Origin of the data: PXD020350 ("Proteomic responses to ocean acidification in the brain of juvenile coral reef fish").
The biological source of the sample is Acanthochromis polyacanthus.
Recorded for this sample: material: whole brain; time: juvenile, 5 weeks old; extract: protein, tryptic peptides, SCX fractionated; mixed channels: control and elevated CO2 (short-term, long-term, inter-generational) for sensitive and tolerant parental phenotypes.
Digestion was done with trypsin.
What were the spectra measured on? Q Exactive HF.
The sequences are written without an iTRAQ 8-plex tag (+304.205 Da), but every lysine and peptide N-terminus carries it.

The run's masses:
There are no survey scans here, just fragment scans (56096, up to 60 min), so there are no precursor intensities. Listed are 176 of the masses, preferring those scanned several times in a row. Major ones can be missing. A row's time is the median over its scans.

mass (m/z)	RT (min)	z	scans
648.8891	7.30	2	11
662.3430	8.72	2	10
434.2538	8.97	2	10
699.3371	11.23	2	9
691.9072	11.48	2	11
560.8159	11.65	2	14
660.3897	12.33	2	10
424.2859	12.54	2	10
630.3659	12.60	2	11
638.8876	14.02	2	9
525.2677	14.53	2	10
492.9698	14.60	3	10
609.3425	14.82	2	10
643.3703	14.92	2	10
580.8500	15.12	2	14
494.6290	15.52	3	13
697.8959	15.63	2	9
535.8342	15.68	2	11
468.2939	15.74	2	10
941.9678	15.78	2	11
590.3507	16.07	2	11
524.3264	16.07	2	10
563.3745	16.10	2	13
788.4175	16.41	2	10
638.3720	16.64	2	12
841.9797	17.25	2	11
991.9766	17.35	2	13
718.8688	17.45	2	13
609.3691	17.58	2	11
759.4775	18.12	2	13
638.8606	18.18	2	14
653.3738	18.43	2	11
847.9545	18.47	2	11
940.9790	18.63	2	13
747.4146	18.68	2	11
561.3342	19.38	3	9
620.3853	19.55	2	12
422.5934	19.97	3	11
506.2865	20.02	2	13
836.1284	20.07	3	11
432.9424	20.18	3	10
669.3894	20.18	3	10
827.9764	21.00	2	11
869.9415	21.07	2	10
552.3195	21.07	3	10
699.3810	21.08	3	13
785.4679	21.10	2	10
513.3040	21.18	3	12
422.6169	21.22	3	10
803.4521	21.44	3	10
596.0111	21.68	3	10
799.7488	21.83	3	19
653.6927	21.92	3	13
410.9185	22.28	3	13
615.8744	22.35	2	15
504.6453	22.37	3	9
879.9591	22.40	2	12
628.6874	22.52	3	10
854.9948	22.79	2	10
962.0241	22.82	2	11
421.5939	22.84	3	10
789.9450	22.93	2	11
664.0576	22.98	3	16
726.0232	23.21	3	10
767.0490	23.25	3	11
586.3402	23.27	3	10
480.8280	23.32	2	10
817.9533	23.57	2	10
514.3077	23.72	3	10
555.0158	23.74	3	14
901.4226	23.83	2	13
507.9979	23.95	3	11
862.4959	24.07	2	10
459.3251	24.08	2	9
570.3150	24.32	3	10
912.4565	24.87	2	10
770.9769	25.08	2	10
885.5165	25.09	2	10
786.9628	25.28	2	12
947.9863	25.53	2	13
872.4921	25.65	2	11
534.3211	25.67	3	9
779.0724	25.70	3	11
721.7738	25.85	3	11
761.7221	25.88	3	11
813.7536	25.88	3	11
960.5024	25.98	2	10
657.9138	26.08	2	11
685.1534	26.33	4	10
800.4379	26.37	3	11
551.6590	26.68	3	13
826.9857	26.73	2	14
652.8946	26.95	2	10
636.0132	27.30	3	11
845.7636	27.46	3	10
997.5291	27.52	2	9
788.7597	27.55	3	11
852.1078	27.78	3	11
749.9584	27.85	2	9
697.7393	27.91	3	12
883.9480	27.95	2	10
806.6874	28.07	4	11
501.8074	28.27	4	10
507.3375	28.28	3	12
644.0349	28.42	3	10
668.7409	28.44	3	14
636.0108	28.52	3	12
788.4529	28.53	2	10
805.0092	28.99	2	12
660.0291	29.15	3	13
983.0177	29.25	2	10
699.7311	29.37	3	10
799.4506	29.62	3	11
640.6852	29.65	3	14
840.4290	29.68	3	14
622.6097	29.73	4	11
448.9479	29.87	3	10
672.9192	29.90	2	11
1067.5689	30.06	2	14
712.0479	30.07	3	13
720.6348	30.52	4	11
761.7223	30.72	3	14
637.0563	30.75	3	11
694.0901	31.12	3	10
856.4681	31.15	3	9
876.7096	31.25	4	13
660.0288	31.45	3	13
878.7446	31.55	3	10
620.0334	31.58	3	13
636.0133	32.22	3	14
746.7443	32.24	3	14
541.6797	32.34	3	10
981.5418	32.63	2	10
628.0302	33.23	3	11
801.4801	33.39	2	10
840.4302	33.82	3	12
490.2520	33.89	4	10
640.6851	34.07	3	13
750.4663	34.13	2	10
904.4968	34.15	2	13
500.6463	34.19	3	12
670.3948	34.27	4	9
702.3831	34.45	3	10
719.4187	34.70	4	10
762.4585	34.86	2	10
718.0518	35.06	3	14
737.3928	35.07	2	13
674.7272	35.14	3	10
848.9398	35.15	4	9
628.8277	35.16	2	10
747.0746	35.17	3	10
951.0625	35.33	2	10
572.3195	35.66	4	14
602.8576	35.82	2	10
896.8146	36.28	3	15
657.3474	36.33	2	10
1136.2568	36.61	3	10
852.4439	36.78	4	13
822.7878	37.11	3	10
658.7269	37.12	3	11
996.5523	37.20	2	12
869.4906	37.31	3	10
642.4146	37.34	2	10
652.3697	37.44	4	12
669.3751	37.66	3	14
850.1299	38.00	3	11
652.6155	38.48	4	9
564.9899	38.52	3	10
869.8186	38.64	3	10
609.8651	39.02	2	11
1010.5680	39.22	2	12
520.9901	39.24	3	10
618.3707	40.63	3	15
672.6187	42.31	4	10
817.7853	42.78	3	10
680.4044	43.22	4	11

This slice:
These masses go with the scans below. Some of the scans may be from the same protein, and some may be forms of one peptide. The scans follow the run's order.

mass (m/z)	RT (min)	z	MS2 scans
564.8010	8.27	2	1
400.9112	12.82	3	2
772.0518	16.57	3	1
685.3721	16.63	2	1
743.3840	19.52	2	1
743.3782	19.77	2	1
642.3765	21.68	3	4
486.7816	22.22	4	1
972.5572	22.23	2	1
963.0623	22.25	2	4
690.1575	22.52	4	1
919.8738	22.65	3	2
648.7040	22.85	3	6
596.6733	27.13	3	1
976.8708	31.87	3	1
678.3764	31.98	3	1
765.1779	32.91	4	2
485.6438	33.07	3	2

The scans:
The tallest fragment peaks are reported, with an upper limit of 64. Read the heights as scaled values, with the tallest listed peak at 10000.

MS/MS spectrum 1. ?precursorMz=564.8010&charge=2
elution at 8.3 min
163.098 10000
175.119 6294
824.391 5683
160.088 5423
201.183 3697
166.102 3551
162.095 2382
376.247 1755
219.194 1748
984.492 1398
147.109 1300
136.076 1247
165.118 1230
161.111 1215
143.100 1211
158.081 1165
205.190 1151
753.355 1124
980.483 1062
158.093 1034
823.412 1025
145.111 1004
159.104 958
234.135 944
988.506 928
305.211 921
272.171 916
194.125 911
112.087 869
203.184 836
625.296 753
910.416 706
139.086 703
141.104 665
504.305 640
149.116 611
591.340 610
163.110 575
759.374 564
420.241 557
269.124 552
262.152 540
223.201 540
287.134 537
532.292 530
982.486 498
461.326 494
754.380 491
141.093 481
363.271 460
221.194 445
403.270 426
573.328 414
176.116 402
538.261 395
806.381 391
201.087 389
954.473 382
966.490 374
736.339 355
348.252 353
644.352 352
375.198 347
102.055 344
Ion assignments: Imm-E = 102.06 | Imm-R-NH3 = 112.09 | Imm-Y = 136.08 | y1-NH3+ = 158.09 | y1+ = 175.12 | y2-NH3+ = 287.13 | intact tag = 305.21 | a1+ = 348.25 | y3+ = 375.20 | b1+ = 376.25 | b2+ = 504.31 | y4+ = 538.26 | b3-H2O+ = 573.33 | b3+ = 591.34 | y5+ = 625.30 | y6-NH3+ = 736.34 | y6+ = 753.36 | b6+ = 954.47
Best hit: AQSYAER [confident, 99%]
From: Phosphoribosyl pyrophosphate synthetase associated protein 1 (A0A3Q1G113)

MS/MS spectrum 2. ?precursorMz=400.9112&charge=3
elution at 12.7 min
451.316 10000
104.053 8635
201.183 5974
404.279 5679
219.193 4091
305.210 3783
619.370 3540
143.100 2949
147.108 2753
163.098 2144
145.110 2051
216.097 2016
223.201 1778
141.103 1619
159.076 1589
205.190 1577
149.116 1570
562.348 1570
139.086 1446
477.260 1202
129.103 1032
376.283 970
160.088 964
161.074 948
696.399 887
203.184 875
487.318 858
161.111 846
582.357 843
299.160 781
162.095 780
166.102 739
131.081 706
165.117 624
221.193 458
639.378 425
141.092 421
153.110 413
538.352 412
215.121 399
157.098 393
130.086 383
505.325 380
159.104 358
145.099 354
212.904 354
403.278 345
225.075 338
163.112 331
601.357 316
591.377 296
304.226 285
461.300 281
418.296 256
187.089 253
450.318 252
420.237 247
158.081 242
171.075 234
Ion assignments: none made
Best hit: unknown

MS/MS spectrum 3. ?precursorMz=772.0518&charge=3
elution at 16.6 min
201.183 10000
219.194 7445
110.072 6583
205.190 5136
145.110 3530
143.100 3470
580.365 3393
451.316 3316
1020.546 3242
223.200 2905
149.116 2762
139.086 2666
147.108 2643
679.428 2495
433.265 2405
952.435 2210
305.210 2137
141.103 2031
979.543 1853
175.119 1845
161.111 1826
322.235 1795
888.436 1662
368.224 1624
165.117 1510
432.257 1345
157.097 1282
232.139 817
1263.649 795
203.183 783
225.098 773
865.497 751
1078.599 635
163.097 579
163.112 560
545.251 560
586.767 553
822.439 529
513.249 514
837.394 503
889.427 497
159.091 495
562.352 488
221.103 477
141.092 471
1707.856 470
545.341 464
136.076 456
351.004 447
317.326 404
Ion assignments: Imm-H = 110.07 | Imm-W = 159.09 | intact tag = 305.21 | b1+ = 433.27 | y1+ = 451.32 | b6++ = 545.25 | y2-H2O+ = 562.35 | y2+ = 580.37 | y3+ = 679.43 | b4+ = 837.39 | y4+ = 865.50 | b5-CH4SO+ = 888.44 | b5+ = 952.44 | y5+ = 979.54 | y6+ = 1078.60
Best hit: QM(ox)EQDHM(ox)VNWVEK [confident, 99%]
From: ATP synthase subunit b (A0A3Q1FXG5)

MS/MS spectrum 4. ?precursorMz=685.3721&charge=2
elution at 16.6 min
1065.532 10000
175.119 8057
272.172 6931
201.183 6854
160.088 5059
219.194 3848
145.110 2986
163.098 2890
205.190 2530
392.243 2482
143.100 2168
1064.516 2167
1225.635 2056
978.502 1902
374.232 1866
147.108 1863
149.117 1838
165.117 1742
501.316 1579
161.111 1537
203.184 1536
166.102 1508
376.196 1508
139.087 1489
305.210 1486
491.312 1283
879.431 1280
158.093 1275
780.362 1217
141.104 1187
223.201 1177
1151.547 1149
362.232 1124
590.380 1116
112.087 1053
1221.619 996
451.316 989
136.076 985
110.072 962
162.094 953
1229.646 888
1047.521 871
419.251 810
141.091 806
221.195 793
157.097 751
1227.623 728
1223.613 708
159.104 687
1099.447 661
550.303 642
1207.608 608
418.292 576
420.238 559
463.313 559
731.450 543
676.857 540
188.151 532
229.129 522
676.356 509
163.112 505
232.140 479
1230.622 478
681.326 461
Ion assignments: Imm-R-NH3 = 112.09 | y1-NH3+ = 158.09 | y1+ = 175.12 | intact tag = 305.21 | y3+ = 376.20 | b1+ = 392.24 | a2+ = 463.31 | b2+ = 491.31 | b3+ = 590.38 | parent-NH3++ = 676.86 | y6+ = 780.36 | y7+ = 879.43 | y8+ = 978.50
Best hit: SVVFQESNR [confident, 99%]
From: Phosphoribosyl pyrophosphate synthetase associated protein 1 (A0A3Q1G113)

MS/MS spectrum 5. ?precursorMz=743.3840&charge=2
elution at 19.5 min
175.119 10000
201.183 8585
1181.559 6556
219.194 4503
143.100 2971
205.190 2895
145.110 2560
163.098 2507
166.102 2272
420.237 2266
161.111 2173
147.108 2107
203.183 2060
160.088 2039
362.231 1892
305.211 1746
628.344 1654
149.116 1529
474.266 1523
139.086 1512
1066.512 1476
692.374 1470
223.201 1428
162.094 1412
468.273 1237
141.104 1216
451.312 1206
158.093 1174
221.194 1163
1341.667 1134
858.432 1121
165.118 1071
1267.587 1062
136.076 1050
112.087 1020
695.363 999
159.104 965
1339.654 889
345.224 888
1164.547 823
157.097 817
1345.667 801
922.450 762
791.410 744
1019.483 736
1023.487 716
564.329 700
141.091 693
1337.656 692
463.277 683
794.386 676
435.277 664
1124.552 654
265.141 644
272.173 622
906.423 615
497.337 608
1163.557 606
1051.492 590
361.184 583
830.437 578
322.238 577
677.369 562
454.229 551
Ion assignments: Imm-R-NH3 = 112.09 | y1-NH3+ = 158.09 | y1+ = 175.12 | intact tag = 305.21 | b1+ = 420.24 | y3+ = 435.28 | y5+ = 692.37 | b5+ = 794.39 | b6+ = 922.45 | a7+ = 1023.49 | b7+ = 1051.49 | y9+ = 1066.51 | b8+ = 1164.55
Best hit: DSATDQELFR [probable, 90%]
From: Geranylgeranyl transferase type-2 subunit alpha (A0A3Q1FSK7)

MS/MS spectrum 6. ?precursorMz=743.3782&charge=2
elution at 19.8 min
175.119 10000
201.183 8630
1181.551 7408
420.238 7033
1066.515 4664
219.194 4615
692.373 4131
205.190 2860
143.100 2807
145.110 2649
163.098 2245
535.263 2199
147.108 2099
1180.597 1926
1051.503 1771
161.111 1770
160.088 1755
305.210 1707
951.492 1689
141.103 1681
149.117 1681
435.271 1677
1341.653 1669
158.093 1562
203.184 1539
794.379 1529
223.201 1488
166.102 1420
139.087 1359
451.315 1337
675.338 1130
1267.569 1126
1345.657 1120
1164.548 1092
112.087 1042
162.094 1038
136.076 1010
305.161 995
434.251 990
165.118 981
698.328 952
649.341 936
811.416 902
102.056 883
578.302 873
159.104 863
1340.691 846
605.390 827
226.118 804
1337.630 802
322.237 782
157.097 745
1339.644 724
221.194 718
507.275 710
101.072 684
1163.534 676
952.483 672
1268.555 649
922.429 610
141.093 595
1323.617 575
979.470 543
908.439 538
The same precursor as scan 5 and at about the same time. The peaks in common include scan 5's b5+, b6+, b7+, b8+, y1+, y3+, y5+ and y9+.
Ion assignments: Imm-Q = 101.07 | Imm-E = 102.06 | Imm-R-NH3 = 112.09 | y1-NH3+ = 158.09 | y1+ = 175.12 | y2-NH3+ = 305.16 | intact tag = 305.21 | b1+ = 420.24 | y3+ = 435.27 | b2+ = 507.28 | b3+ = 578.30 | y5-NH3+ = 675.34 | y5+ = 692.37 | b5+ = 794.38 | y7+ = 908.44 | b6+ = 922.43 | y8+ = 979.47 | b7+ = 1051.50 | y9+ = 1066.52 | b8+ = 1164.55
Best hit: DSATDQELFR [confident, 99%]
From: Geranylgeranyl transferase type-2 subunit alpha (A0A3Q1FSK7)

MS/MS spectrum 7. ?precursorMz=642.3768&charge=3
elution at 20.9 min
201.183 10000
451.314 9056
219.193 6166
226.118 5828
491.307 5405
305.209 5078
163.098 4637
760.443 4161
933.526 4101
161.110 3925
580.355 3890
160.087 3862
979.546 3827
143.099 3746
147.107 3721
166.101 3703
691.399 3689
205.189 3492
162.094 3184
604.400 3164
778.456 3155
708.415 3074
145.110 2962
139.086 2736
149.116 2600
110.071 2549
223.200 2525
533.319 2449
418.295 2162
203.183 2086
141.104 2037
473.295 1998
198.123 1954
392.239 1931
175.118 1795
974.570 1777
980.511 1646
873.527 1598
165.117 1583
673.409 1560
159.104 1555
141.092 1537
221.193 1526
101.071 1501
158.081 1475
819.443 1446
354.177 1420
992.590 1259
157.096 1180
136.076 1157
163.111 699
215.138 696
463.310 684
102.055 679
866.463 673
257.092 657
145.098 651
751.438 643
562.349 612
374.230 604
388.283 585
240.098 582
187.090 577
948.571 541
Ion assignments: Imm-Q = 101.07 | Imm-E = 102.06 | intact tag = 305.21 | PQQ internal = 354.18 | b1+ = 392.24 | y1+ = 451.31 | a2+ = 463.31 | b2-H2O+ = 473.30 | b2+ = 491.31 | y2-H2O+ = 562.35 | y2+ = 580.36 | b3+ = 604.40 | b4-H2O+ = 673.41 | y3-NH3+ = 691.40 | y3+ = 708.42 | b5-H2O+ = 760.44 | b5+ = 778.46 | y4-NH3+ = 819.44 | b6-H2O+ = 873.53 | y5+ = 933.53 | b7-H2O+ = 974.57 | b7+ = 992.59
Best hit: SVISSITPQQEK [confident, 99%]
From: ATP synthase subunit b (A0A3Q1FXG5)

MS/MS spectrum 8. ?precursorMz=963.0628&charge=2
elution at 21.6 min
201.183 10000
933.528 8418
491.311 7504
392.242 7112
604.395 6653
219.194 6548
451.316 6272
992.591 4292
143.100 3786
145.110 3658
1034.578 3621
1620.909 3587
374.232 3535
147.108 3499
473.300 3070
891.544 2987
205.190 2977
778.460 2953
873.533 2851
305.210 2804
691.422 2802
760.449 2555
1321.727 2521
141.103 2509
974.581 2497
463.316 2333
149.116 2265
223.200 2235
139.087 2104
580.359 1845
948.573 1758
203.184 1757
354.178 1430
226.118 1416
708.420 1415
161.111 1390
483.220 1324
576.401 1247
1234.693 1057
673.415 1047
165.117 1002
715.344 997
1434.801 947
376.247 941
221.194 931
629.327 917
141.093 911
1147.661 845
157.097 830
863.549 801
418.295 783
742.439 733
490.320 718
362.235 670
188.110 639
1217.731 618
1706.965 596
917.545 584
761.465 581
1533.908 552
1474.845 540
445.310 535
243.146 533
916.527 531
Same neutral mass as scan 7, in a different charge state. Shared peaks include that scan's b2+, b3+, b5+, b7+, y1+, y2+, y3+ and y5+.
Ion assignments: PQ internal = 226.12 | intact tag = 305.21 | PQQ internal = 354.18 | b1+ = 392.24 | y1+ = 451.32 | a2+ = 463.32 | b2-H2O+ = 473.30 | PQQE internal = 483.22 | b2+ = 491.31 | a3+ = 576.40 | y2+ = 580.36 | b3+ = 604.40 | b4-H2O+ = 673.42 | b4+ = 691.42 | y3+ = 708.42 | b5-H2O+ = 760.45 | b5+ = 778.46 | a6+ = 863.55 | b6-H2O+ = 873.53 | b6+ = 891.54 | y5+ = 933.53 | b7-H2O+ = 974.58 | b7+ = 992.59 | y6+ = 1034.58 | y7+ = 1147.66 | y8+ = 1234.69 | y9+ = 1321.73 | y10+ = 1434.80
Best hit: SVISSITPQQEK [confident, 99%]
From: ATP synthase subunit b (A0A3Q1FXG5)

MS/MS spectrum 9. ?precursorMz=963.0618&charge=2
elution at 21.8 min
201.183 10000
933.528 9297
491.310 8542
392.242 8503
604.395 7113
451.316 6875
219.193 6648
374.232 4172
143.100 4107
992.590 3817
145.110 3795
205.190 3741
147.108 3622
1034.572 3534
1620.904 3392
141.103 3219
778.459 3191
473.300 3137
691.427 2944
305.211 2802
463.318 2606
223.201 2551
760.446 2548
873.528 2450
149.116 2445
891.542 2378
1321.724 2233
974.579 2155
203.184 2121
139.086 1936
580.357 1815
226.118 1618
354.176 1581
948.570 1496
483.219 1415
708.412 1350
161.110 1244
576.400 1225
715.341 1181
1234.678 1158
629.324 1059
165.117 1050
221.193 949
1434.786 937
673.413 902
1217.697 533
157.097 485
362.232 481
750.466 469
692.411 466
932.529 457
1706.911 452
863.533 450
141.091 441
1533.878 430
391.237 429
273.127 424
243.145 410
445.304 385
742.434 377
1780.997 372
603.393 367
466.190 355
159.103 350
The same neutral mass as scan 7, at another charge. Recurring here: scan 7's b2+, b3+, b5+, b7+, y1+, y2+, y3+ and y5+.
Ion assignments: PQ internal = 226.12 | intact tag = 305.21 | PQQ internal = 354.18 | b1+ = 392.24 | y1+ = 451.32 | a2+ = 463.32 | b2-H2O+ = 473.30 | PQQE internal = 483.22 | b2+ = 491.31 | a3+ = 576.40 | y2+ = 580.36 | b3+ = 604.40 | b4-H2O+ = 673.41 | b4+ = 691.43 | y3+ = 708.41 | a5+ = 750.47 | b5-H2O+ = 760.45 | b5+ = 778.46 | b6-H2O+ = 873.53 | b6+ = 891.54 | y5+ = 933.53 | b7-H2O+ = 974.58 | b7+ = 992.59 | y6+ = 1034.57 | b9+ = 1217.70 | y8+ = 1234.68 | y9+ = 1321.72 | y10+ = 1434.79 | y11+ = 1533.88
Best hit: SVISSITPQQEK [confident, 99%]
From: ATP synthase subunit b (A0A3Q1FXG5)

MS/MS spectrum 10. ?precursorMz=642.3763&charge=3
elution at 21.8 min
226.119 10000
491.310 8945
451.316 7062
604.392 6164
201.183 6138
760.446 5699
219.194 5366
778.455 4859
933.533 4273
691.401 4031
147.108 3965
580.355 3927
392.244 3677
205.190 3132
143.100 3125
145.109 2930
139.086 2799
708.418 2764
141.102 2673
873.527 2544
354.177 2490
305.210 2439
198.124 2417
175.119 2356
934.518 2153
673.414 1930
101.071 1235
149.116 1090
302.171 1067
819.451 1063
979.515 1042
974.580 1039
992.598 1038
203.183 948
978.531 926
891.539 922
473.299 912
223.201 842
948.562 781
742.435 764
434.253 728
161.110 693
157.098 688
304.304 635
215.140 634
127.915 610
The same precursor as scan 7. Recurring here: that scan's b2+, b3+, b5+, b7+, y1+, y2+, y3+ and y5+.
Ion assignments: Imm-Q = 101.07 | PQ-CO internal = 198.12 | IT internal = 215.14 | PQ internal = 226.12 | SIT internal = 302.17 | intact tag = 305.21 | PQQ internal = 354.18 | b1+ = 392.24 | y1+ = 451.32 | b2-H2O+ = 473.30 | b2+ = 491.31 | y2+ = 580.36 | b3+ = 604.39 | b4-H2O+ = 673.41 | y3-NH3+ = 691.40 | y3+ = 708.42 | b5-H2O+ = 760.45 | b5+ = 778.46 | y4-NH3+ = 819.45 | b6-H2O+ = 873.53 | b6+ = 891.54 | y5+ = 933.53 | b7-H2O+ = 974.58 | b7+ = 992.60
Best hit: SVISSITPQQEK [confident, 99%]
From: ATP synthase subunit b (A0A3Q1FXG5)

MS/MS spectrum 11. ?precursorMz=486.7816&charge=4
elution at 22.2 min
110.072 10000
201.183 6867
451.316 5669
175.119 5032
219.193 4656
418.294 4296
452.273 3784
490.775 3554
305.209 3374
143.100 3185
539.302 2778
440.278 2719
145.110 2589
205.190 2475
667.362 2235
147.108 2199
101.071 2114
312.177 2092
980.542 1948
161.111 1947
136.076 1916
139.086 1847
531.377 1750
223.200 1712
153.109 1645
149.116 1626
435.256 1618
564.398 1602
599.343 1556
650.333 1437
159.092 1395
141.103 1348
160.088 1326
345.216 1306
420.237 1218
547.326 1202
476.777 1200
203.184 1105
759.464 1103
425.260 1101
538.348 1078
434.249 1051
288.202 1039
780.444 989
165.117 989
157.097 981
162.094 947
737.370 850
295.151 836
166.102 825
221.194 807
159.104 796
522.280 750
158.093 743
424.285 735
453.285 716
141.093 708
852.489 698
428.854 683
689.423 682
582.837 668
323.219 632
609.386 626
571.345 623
Ion assignments: Imm-Q = 101.07 | Imm-H = 110.07 | Imm-Y = 136.08 | y1-NH3+ = 158.09 | y1+ = 175.12 | y2-NH3+ = 295.15 | y2+ = 312.18 | b3++ = 345.22 | y3+ = 425.26 | b5++ = 490.78 | y4-NH3+ = 522.28 | y4+ = 539.30 | b7++ = 582.84 | y5-NH3+ = 650.33 | y5+ = 667.36 | b3+ = 689.42 | y6+ = 780.44 | b4+ = 852.49 | b5+ = 980.54
Best hit: RLDYQIALQNLHR [confident, 99%]
From: ATP synthase subunit b (A0A3Q1FXG5)

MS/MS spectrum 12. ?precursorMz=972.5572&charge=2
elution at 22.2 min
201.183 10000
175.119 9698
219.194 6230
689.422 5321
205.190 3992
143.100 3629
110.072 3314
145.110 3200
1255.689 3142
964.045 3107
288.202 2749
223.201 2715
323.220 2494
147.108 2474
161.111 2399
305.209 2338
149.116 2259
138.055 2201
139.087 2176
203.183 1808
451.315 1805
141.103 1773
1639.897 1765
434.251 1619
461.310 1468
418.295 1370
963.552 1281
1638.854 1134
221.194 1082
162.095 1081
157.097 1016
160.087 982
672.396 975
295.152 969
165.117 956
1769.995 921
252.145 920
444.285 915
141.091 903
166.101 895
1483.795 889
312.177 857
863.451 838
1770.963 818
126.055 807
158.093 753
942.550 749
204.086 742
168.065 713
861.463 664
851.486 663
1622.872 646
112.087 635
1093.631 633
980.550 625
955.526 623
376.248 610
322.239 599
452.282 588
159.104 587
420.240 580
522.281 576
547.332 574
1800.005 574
The same neutral mass as scan 11, at another charge and at about the same time. The peaks in common include scan 11's b3+, b5+, y1+ and y2+.
Ion assignments: Imm-H = 110.07 | Imm-R-NH3 = 112.09 | y1-NH3+ = 158.09 | y1+ = 175.12 | y2-NH3+ = 295.15 | y2+ = 312.18 | b1+ = 461.31 | y4-NH3+ = 522.28 | b3-NH3+ = 672.40 | b3+ = 689.42 | y7+ = 851.49 | parent-H2O++ = 963.55 | parent-NH3++ = 964.05 | b5+ = 980.55 | b6+ = 1093.63 | y10+ = 1255.69 | y12+ = 1483.80 | b12+ = 1770.00
Best hit: RLDYQIALQNLHR [confident, 99%]
From: ATP synthase subunit b (A0A3Q1FXG5)

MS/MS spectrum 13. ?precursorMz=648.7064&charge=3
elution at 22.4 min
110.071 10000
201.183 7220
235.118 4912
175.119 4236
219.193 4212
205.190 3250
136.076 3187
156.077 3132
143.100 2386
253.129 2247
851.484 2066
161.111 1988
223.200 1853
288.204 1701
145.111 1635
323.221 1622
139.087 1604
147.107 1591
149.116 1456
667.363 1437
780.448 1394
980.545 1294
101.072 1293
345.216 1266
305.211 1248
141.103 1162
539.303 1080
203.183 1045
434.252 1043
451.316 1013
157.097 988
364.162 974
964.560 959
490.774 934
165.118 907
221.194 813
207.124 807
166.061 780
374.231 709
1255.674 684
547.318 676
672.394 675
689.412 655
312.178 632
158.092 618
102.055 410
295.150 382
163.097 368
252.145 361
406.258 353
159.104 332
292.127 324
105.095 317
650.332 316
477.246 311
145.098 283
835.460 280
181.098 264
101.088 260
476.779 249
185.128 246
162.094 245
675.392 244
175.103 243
The same neutral mass as scan 11, in a different charge state and at about the same time. The peaks in common include that scan's b3++, b5+, b5++, y1+, y2+, y4+, y5+ and y6+.
Ion assignments: Imm-Q = 101.07 | Imm-H = 110.07 | Imm-Y = 136.08 | y1-NH3+ = 158.09 | y1+ = 175.12 | y2-NH3+ = 295.15 | intact tag = 305.21 | y2+ = 312.18 | b3++ = 345.22 | b5++ = 490.77 | y4+ = 539.30 | b6++ = 547.32 | y5-NH3+ = 650.33 | y5+ = 667.36 | b3-NH3+ = 672.39 | y6+ = 780.45 | b4-NH3+ = 835.46 | y7+ = 851.48 | y8+ = 964.56 | b5+ = 980.55 | y10+ = 1255.67
Best hit: RLDYQIALQNLHR [confident, 99%]
From: ATP synthase subunit b (A0A3Q1FXG5)

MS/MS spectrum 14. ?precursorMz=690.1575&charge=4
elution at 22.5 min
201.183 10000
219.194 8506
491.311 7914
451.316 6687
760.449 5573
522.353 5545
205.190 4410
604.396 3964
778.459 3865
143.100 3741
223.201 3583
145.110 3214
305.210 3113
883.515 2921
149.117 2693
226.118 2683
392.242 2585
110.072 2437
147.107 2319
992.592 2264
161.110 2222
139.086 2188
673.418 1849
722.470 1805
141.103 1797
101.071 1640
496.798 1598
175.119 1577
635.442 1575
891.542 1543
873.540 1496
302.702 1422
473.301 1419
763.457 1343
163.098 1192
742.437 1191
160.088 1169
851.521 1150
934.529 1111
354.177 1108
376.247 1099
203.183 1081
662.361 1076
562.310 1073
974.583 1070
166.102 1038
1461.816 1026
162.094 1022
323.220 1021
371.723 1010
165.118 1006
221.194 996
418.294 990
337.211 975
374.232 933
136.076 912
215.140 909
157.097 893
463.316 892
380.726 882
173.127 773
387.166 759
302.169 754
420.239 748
Relative to scan 8, this peptide measures about 832.49 Da heavier. Recurring here: scan 8's b1+, b2+, b3+, b5+, b6+, b7+ and y1+.
Ion assignments: Imm-Q = 101.07 | SIT internal = 302.17 | intact tag = 305.21 | PQQ internal = 354.18 | b1+ = 392.24 | y1+ = 451.32 | a2+ = 463.32 | b2-H2O+ = 473.30 | b2+ = 491.31 | y2+ = 522.35 | b3+ = 604.40 | y3+ = 635.44 | b4-H2O+ = 673.42 | y4+ = 722.47 | b5-H2O+ = 760.45 | b5+ = 778.46 | y5+ = 851.52 | b6-H2O+ = 873.54 | y10++ = 883.52 | b6+ = 891.54 | b7-H2O+ = 974.58 | b7+ = 992.59
Best hit: SVISSITPQQEKESIAK [confident, 99%]
From: ATP synthase subunit b (A0A3Q1FXG5)

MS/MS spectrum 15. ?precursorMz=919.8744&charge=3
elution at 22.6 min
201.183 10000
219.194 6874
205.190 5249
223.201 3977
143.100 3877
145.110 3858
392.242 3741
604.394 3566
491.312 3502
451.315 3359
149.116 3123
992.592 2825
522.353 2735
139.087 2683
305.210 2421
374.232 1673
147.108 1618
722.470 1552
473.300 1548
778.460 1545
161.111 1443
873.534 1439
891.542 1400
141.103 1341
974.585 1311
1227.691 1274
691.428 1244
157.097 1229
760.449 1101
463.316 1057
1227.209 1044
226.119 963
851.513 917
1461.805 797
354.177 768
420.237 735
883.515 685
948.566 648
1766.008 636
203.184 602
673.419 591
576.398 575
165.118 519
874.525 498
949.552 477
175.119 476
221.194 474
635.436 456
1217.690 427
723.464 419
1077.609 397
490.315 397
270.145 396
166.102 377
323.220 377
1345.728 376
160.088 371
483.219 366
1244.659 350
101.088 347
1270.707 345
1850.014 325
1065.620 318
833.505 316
Same neutral mass as scan 14, in a different charge state and at about the same time. The peaks in common include that scan's b6+, b7+, y1+, y2+, y3+, y4+, y5+ and y10++.
Ion assignments: intact tag = 305.21 | PQQ internal = 354.18 | b1+ = 392.24 | y1+ = 451.32 | a2+ = 463.32 | b2-H2O+ = 473.30 | PQQE internal = 483.22 | b2+ = 491.31 | y2+ = 522.35 | a3+ = 576.40 | b3+ = 604.39 | y3+ = 635.44 | b4-H2O+ = 673.42 | b4+ = 691.43 | y4+ = 722.47 | b5-H2O+ = 760.45 | b5+ = 778.46 | y5-H2O+ = 833.51 | y5+ = 851.51 | b6-H2O+ = 873.53 | y10++ = 883.52 | b6+ = 891.54 | b7-H2O+ = 974.59 | b7+ = 992.59 | y14++ = 1077.61 | b9+ = 1217.69 | y10+ = 1766.01 | y11-NH3+ = 1850.01
Best hit: SVISSITPQQEKESIAK [confident, 99%]
From: ATP synthase subunit b (A0A3Q1FXG5)

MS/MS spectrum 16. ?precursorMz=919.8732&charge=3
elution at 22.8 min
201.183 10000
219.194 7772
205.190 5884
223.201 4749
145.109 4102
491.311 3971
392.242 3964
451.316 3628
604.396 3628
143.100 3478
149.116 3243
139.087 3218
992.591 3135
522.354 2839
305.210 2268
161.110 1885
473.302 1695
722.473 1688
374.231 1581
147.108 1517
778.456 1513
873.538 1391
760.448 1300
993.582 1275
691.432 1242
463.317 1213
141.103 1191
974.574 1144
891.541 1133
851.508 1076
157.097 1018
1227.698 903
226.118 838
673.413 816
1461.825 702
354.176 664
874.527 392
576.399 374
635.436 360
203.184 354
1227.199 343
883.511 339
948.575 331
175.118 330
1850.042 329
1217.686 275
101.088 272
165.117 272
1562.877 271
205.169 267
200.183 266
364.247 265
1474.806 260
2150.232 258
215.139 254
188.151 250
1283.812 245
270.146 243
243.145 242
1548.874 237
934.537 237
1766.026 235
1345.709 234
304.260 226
The same neutral mass as scan 14, in a different charge state and at about the same time. The peaks in common include that scan's b6+, b7+, y1+, y2+, y3+, y4+, y5+ and y10++.
Ion assignments: intact tag = 305.21 | PQQ internal = 354.18 | a1+ = 364.25 | b1+ = 392.24 | y1+ = 451.32 | a2+ = 463.32 | b2-H2O+ = 473.30 | b2+ = 491.31 | y2+ = 522.35 | a3+ = 576.40 | b3+ = 604.40 | y3+ = 635.44 | b4-H2O+ = 673.41 | b4+ = 691.43 | y4+ = 722.47 | b5-H2O+ = 760.45 | b5+ = 778.46 | y5+ = 851.51 | b6-H2O+ = 873.54 | y10++ = 883.51 | b6+ = 891.54 | b7-H2O+ = 974.57 | b7+ = 992.59 | b9+ = 1217.69 | y6+ = 1283.81 | b11+ = 1474.81 | y10+ = 1766.03 | y11-NH3+ = 1850.04
Best hit: SVISSITPQQEKESIAK [confident, 99%]
From: ATP synthase subunit b (A0A3Q1FXG5)

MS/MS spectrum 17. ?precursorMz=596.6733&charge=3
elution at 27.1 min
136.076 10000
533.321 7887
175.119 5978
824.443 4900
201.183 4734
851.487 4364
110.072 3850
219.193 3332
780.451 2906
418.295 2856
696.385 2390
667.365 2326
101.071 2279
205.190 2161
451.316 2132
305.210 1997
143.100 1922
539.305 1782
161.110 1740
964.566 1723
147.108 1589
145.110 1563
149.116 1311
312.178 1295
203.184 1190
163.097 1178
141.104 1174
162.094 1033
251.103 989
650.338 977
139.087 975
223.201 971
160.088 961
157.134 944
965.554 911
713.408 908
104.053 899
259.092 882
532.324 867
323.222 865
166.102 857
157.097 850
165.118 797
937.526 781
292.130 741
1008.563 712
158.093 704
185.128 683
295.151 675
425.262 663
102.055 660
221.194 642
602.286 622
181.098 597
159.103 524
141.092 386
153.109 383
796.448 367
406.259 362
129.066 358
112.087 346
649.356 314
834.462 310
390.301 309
Compared with scan 11, the neutral mass is about 156.10 Da lighter. The peaks in common include that scan's y1+, y2+, y3+, y4+, y5+ and y6+. Shifted by that mass: scan 11's b3+ to 533.32 (b2+ here), b4+ to 696.39 (b3+ here), b5+ to 824.44 (b4+ here).
Ion assignments: Imm-Q = 101.07 | Imm-H = 110.07 | Imm-R-NH3 = 112.09 | Imm-Y = 136.08 | IA-CO internal = 157.13 | y1-NH3+ = 158.09 | y1+ = 175.12 | IA internal = 185.13 | YQ internal = 292.13 | y2-NH3+ = 295.15 | intact tag = 305.21 | y2+ = 312.18 | a1+ = 390.30 | b1+ = 418.30 | y3+ = 425.26 | b2+ = 533.32 | y4+ = 539.31 | y5-NH3+ = 650.34 | y5+ = 667.37 | b3+ = 696.39 | y6+ = 780.45 | a4+ = 796.45 | b4+ = 824.44 | y7-NH3+ = 834.46 | y7+ = 851.49 | b5+ = 937.53 | y8+ = 964.57 | b6+ = 1008.56
Best hit: LDYQIALQNLHR [confident, 99%]
From: ATP synthase subunit b (A0A3Q1FXG5)

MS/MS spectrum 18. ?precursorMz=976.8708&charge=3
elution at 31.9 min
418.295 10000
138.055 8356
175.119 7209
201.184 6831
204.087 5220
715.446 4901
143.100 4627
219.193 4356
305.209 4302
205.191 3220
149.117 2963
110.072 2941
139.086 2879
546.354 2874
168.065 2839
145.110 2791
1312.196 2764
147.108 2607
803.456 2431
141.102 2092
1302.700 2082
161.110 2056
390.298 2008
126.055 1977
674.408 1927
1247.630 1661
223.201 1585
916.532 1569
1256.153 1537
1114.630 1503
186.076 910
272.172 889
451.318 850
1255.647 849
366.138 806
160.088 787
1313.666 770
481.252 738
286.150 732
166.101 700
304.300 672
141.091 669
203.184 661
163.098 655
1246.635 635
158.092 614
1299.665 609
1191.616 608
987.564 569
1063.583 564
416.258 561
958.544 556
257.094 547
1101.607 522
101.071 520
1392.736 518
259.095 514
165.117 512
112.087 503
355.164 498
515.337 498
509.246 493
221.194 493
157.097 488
Ion assignments: none made
Best hit: no confident match

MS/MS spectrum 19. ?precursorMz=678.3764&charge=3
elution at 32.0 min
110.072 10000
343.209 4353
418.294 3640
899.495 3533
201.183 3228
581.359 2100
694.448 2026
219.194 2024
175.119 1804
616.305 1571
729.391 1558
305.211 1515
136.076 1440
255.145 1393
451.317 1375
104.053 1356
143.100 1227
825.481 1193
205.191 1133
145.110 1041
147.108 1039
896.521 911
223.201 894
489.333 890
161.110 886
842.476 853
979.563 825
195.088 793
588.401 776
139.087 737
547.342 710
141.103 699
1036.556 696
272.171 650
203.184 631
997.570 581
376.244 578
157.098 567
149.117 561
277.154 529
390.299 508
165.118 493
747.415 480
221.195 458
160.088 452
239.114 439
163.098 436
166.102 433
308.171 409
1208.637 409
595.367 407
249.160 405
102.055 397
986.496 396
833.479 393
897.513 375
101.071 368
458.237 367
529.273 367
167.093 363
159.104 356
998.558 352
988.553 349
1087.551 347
Ion assignments: Imm-M = 104.05 | Imm-H = 110.07 | Imm-Y = 136.08 | HG-CO internal = 167.09 | y1+ = 175.12 | HG internal = 195.09 | TH internal = 239.11 | YI-CO internal = 249.16 | y2-NH3+ = 255.15 | y2+ = 272.17 | YI internal = 277.15 | intact tag = 305.21 | HGL internal = 308.17 | y3+ = 343.21 | a1+ = 390.30 | b1+ = 418.29 | y4+ = 458.24 | y5+ = 529.27 | b2+ = 581.36 | y6+ = 616.31 | b3+ = 694.45 | y7+ = 729.39 | b4+ = 825.48 | y8+ = 842.48 | b5+ = 896.52 | y9+ = 899.50 | b6-H2O+ = 979.56 | b6+ = 997.57 | y10+ = 1036.56 | y12+ = 1208.64
Best hit: IYIMATHGLLSADAPR [confident, 99%]
From: Phosphoribosyl pyrophosphate synthetase associated protein 1 (A0A3Q1G113)

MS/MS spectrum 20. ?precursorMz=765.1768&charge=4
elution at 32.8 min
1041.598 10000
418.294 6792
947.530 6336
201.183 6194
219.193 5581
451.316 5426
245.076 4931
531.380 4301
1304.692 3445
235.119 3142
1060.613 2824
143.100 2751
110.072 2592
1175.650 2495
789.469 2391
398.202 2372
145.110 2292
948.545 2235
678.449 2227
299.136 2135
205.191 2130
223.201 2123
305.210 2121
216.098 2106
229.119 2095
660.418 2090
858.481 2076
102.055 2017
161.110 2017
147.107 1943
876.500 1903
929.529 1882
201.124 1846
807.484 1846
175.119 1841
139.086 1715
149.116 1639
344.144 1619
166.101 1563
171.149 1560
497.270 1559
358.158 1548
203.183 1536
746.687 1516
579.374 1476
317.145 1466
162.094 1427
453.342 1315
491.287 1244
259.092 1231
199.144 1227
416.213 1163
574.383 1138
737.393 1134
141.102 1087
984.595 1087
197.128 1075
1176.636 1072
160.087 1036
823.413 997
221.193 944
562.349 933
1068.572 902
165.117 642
Ion assignments: Imm-E = 102.06 | Imm-H = 110.07 | VV-CO internal = 171.15 | VP internal = 197.13 | VV internal = 199.14 | VT internal = 201.12 | TN internal = 216.10 | ID internal = 229.12 | PH internal = 235.12 | DE internal = 245.08 | EE internal = 259.09 | TNT-H2O internal = 299.14 | intact tag = 305.21 | TNT internal = 317.15 | DEV internal = 344.14 | IDE internal = 358.16 | VTNT internal = 416.21 | b1+ = 418.29 | y1+ = 451.32 | b2+ = 531.38 | y2-NH3+ = 562.35 | y2+ = 579.37 | b3+ = 660.42 | y3+ = 678.45 | b4+ = 789.47 | y4+ = 807.48 | b5-H2O+ = 858.48 | b5+ = 876.50 | b6-H2O+ = 929.53 | b6+ = 947.53 | y6+ = 1041.60 | b7+ = 1060.61 | b8+ = 1175.65 | b9+ = 1304.69
Best hit: LIEESAIDEVVVTNTVPHEVQK [confident, 99%]
From: Phosphoribosyl pyrophosphate synthetase associated protein 1 (A0A3Q1G113)

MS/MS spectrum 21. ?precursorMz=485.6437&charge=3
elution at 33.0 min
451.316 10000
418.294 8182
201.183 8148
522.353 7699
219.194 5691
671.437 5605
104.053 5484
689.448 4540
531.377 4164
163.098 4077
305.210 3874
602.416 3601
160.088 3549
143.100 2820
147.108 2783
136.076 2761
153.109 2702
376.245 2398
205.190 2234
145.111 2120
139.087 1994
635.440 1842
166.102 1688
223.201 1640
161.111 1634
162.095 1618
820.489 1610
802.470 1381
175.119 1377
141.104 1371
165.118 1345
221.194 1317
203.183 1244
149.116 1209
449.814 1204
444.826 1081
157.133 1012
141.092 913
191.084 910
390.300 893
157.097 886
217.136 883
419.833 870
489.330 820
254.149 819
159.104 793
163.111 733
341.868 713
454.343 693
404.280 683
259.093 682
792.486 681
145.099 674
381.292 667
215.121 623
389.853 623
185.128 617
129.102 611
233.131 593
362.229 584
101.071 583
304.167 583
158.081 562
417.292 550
Ion assignments: Imm-M = 104.05 | LA-CO internal = 157.13 | LA internal = 185.13 | intact tag = 305.21 | a1+ = 390.30 | b1+ = 418.29 | y1+ = 451.32 | y2+ = 522.35 | b2+ = 531.38 | b3+ = 602.42 | y3+ = 635.44 | b4-H2O+ = 671.44 | b4+ = 689.45 | b5-H2O+ = 802.47 | b5+ = 820.49
Best hit: LLASMLAK [confident, 99%]
From: Phosphoribosyl pyrophosphate synthetase associated protein 1 (A0A3Q1G113)

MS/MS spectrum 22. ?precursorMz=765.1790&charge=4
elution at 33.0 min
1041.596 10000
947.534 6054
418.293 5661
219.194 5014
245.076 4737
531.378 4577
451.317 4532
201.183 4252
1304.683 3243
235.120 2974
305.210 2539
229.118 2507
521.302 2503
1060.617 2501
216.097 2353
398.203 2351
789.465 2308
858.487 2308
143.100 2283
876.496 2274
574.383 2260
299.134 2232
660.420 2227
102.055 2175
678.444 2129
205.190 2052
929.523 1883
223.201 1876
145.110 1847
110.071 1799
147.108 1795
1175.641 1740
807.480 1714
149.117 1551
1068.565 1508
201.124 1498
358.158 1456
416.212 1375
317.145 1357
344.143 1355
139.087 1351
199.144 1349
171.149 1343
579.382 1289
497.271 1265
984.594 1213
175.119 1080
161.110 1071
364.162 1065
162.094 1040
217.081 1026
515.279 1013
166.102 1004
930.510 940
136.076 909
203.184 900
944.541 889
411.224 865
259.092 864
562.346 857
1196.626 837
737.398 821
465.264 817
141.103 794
The same precursor as scan 20 and at about the same time. Shared peaks include that scan's b6+, b7+, b8+, b9+, y1+, y3+, y4+ and y6+.
Ion assignments: Imm-E = 102.06 | Imm-H = 110.07 | VV-CO internal = 171.15 | VV internal = 199.14 | VT internal = 201.12 | TN internal = 216.10 | ES internal = 217.08 | ID internal = 229.12 | PH internal = 235.12 | DE internal = 245.08 | EE internal = 259.09 | TNT-H2O internal = 299.13 | intact tag = 305.21 | TNT internal = 317.15 | DEV internal = 344.14 | IDE internal = 358.16 | PHE internal = 364.16 | VTNT internal = 416.21 | b1+ = 418.29 | y1+ = 451.32 | y6++ = 521.30 | b2+ = 531.38 | y2-NH3+ = 562.35 | b3+ = 660.42 | y3+ = 678.44 | b4+ = 789.47 | y4+ = 807.48 | b5-H2O+ = 858.49 | b5+ = 876.50 | b6-H2O+ = 929.52 | y5+ = 944.54 | b6+ = 947.53 | y6+ = 1041.60 | b7+ = 1060.62 | b8+ = 1175.64 | b9+ = 1304.68
Best hit: LIEESAIDEVVVTNTVPHEVQK [confident, 99%]
From: Phosphoribosyl pyrophosphate synthetase associated protein 1 (A0A3Q1G113)

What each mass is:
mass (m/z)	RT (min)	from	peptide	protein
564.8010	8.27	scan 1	AQSYAER	Phosphoribosyl pyrophosphate synthetase associated protein 1 (A0A3Q1G113)
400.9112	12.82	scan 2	unassigned	-
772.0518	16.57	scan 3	QM(ox)EQDHM(ox)VNWVEK	ATP synthase subunit b (A0A3Q1FXG5)
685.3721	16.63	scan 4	SVVFQESNR	Phosphoribosyl pyrophosphate synthetase associated protein 1 (A0A3Q1G113)
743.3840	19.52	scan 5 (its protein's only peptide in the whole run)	DSATDQELFR	Geranylgeranyl transferase type-2 subunit alpha (A0A3Q1FSK7) (rests on one peptide)
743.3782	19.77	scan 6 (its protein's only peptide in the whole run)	DSATDQELFR	Geranylgeranyl transferase type-2 subunit alpha (A0A3Q1FSK7) (rests on one peptide)
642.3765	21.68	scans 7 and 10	SVISSITPQQEK	ATP synthase subunit b (A0A3Q1FXG5)
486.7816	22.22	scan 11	RLDYQIALQNLHR	ATP synthase subunit b (A0A3Q1FXG5)
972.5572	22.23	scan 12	RLDYQIALQNLHR	ATP synthase subunit b (A0A3Q1FXG5)
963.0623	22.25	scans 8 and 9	SVISSITPQQEK	ATP synthase subunit b (A0A3Q1FXG5)
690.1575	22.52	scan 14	SVISSITPQQEKESIAK	ATP synthase subunit b (A0A3Q1FXG5)
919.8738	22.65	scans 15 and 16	SVISSITPQQEKESIAK	ATP synthase subunit b (A0A3Q1FXG5)
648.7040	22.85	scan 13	RLDYQIALQNLHR	ATP synthase subunit b (A0A3Q1FXG5)
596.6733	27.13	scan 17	LDYQIALQNLHR	ATP synthase subunit b (A0A3Q1FXG5)
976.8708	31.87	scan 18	unassigned	-
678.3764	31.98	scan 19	IYIMATHGLLSADAPR	Phosphoribosyl pyrophosphate synthetase associated protein 1 (A0A3Q1G113)
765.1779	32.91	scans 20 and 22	LIEESAIDEVVVTNTVPHEVQK	Phosphoribosyl pyrophosphate synthetase associated protein 1 (A0A3Q1G113)
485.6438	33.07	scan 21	LLASMLAK	Phosphoribosyl pyrophosphate synthetase associated protein 1 (A0A3Q1G113)

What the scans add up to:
- Scans 1, 4, 19, 20, 21 and 22: 5 peptides of Phosphoribosyl pyrophosphate synthetase associated protein 1 (A0A3Q1G113). These scans cover residues 37-45, 117-124, 184-190 and 294-331 of its 370 residues.
- Scans 3, 7, 8, 9, 10, 11, 12, 13, 14, 15, 16 and 17: 5 peptides of ATP synthase subunit b (A0A3Q1FXG5). These scans cover residues 192-234 of its 252 residues.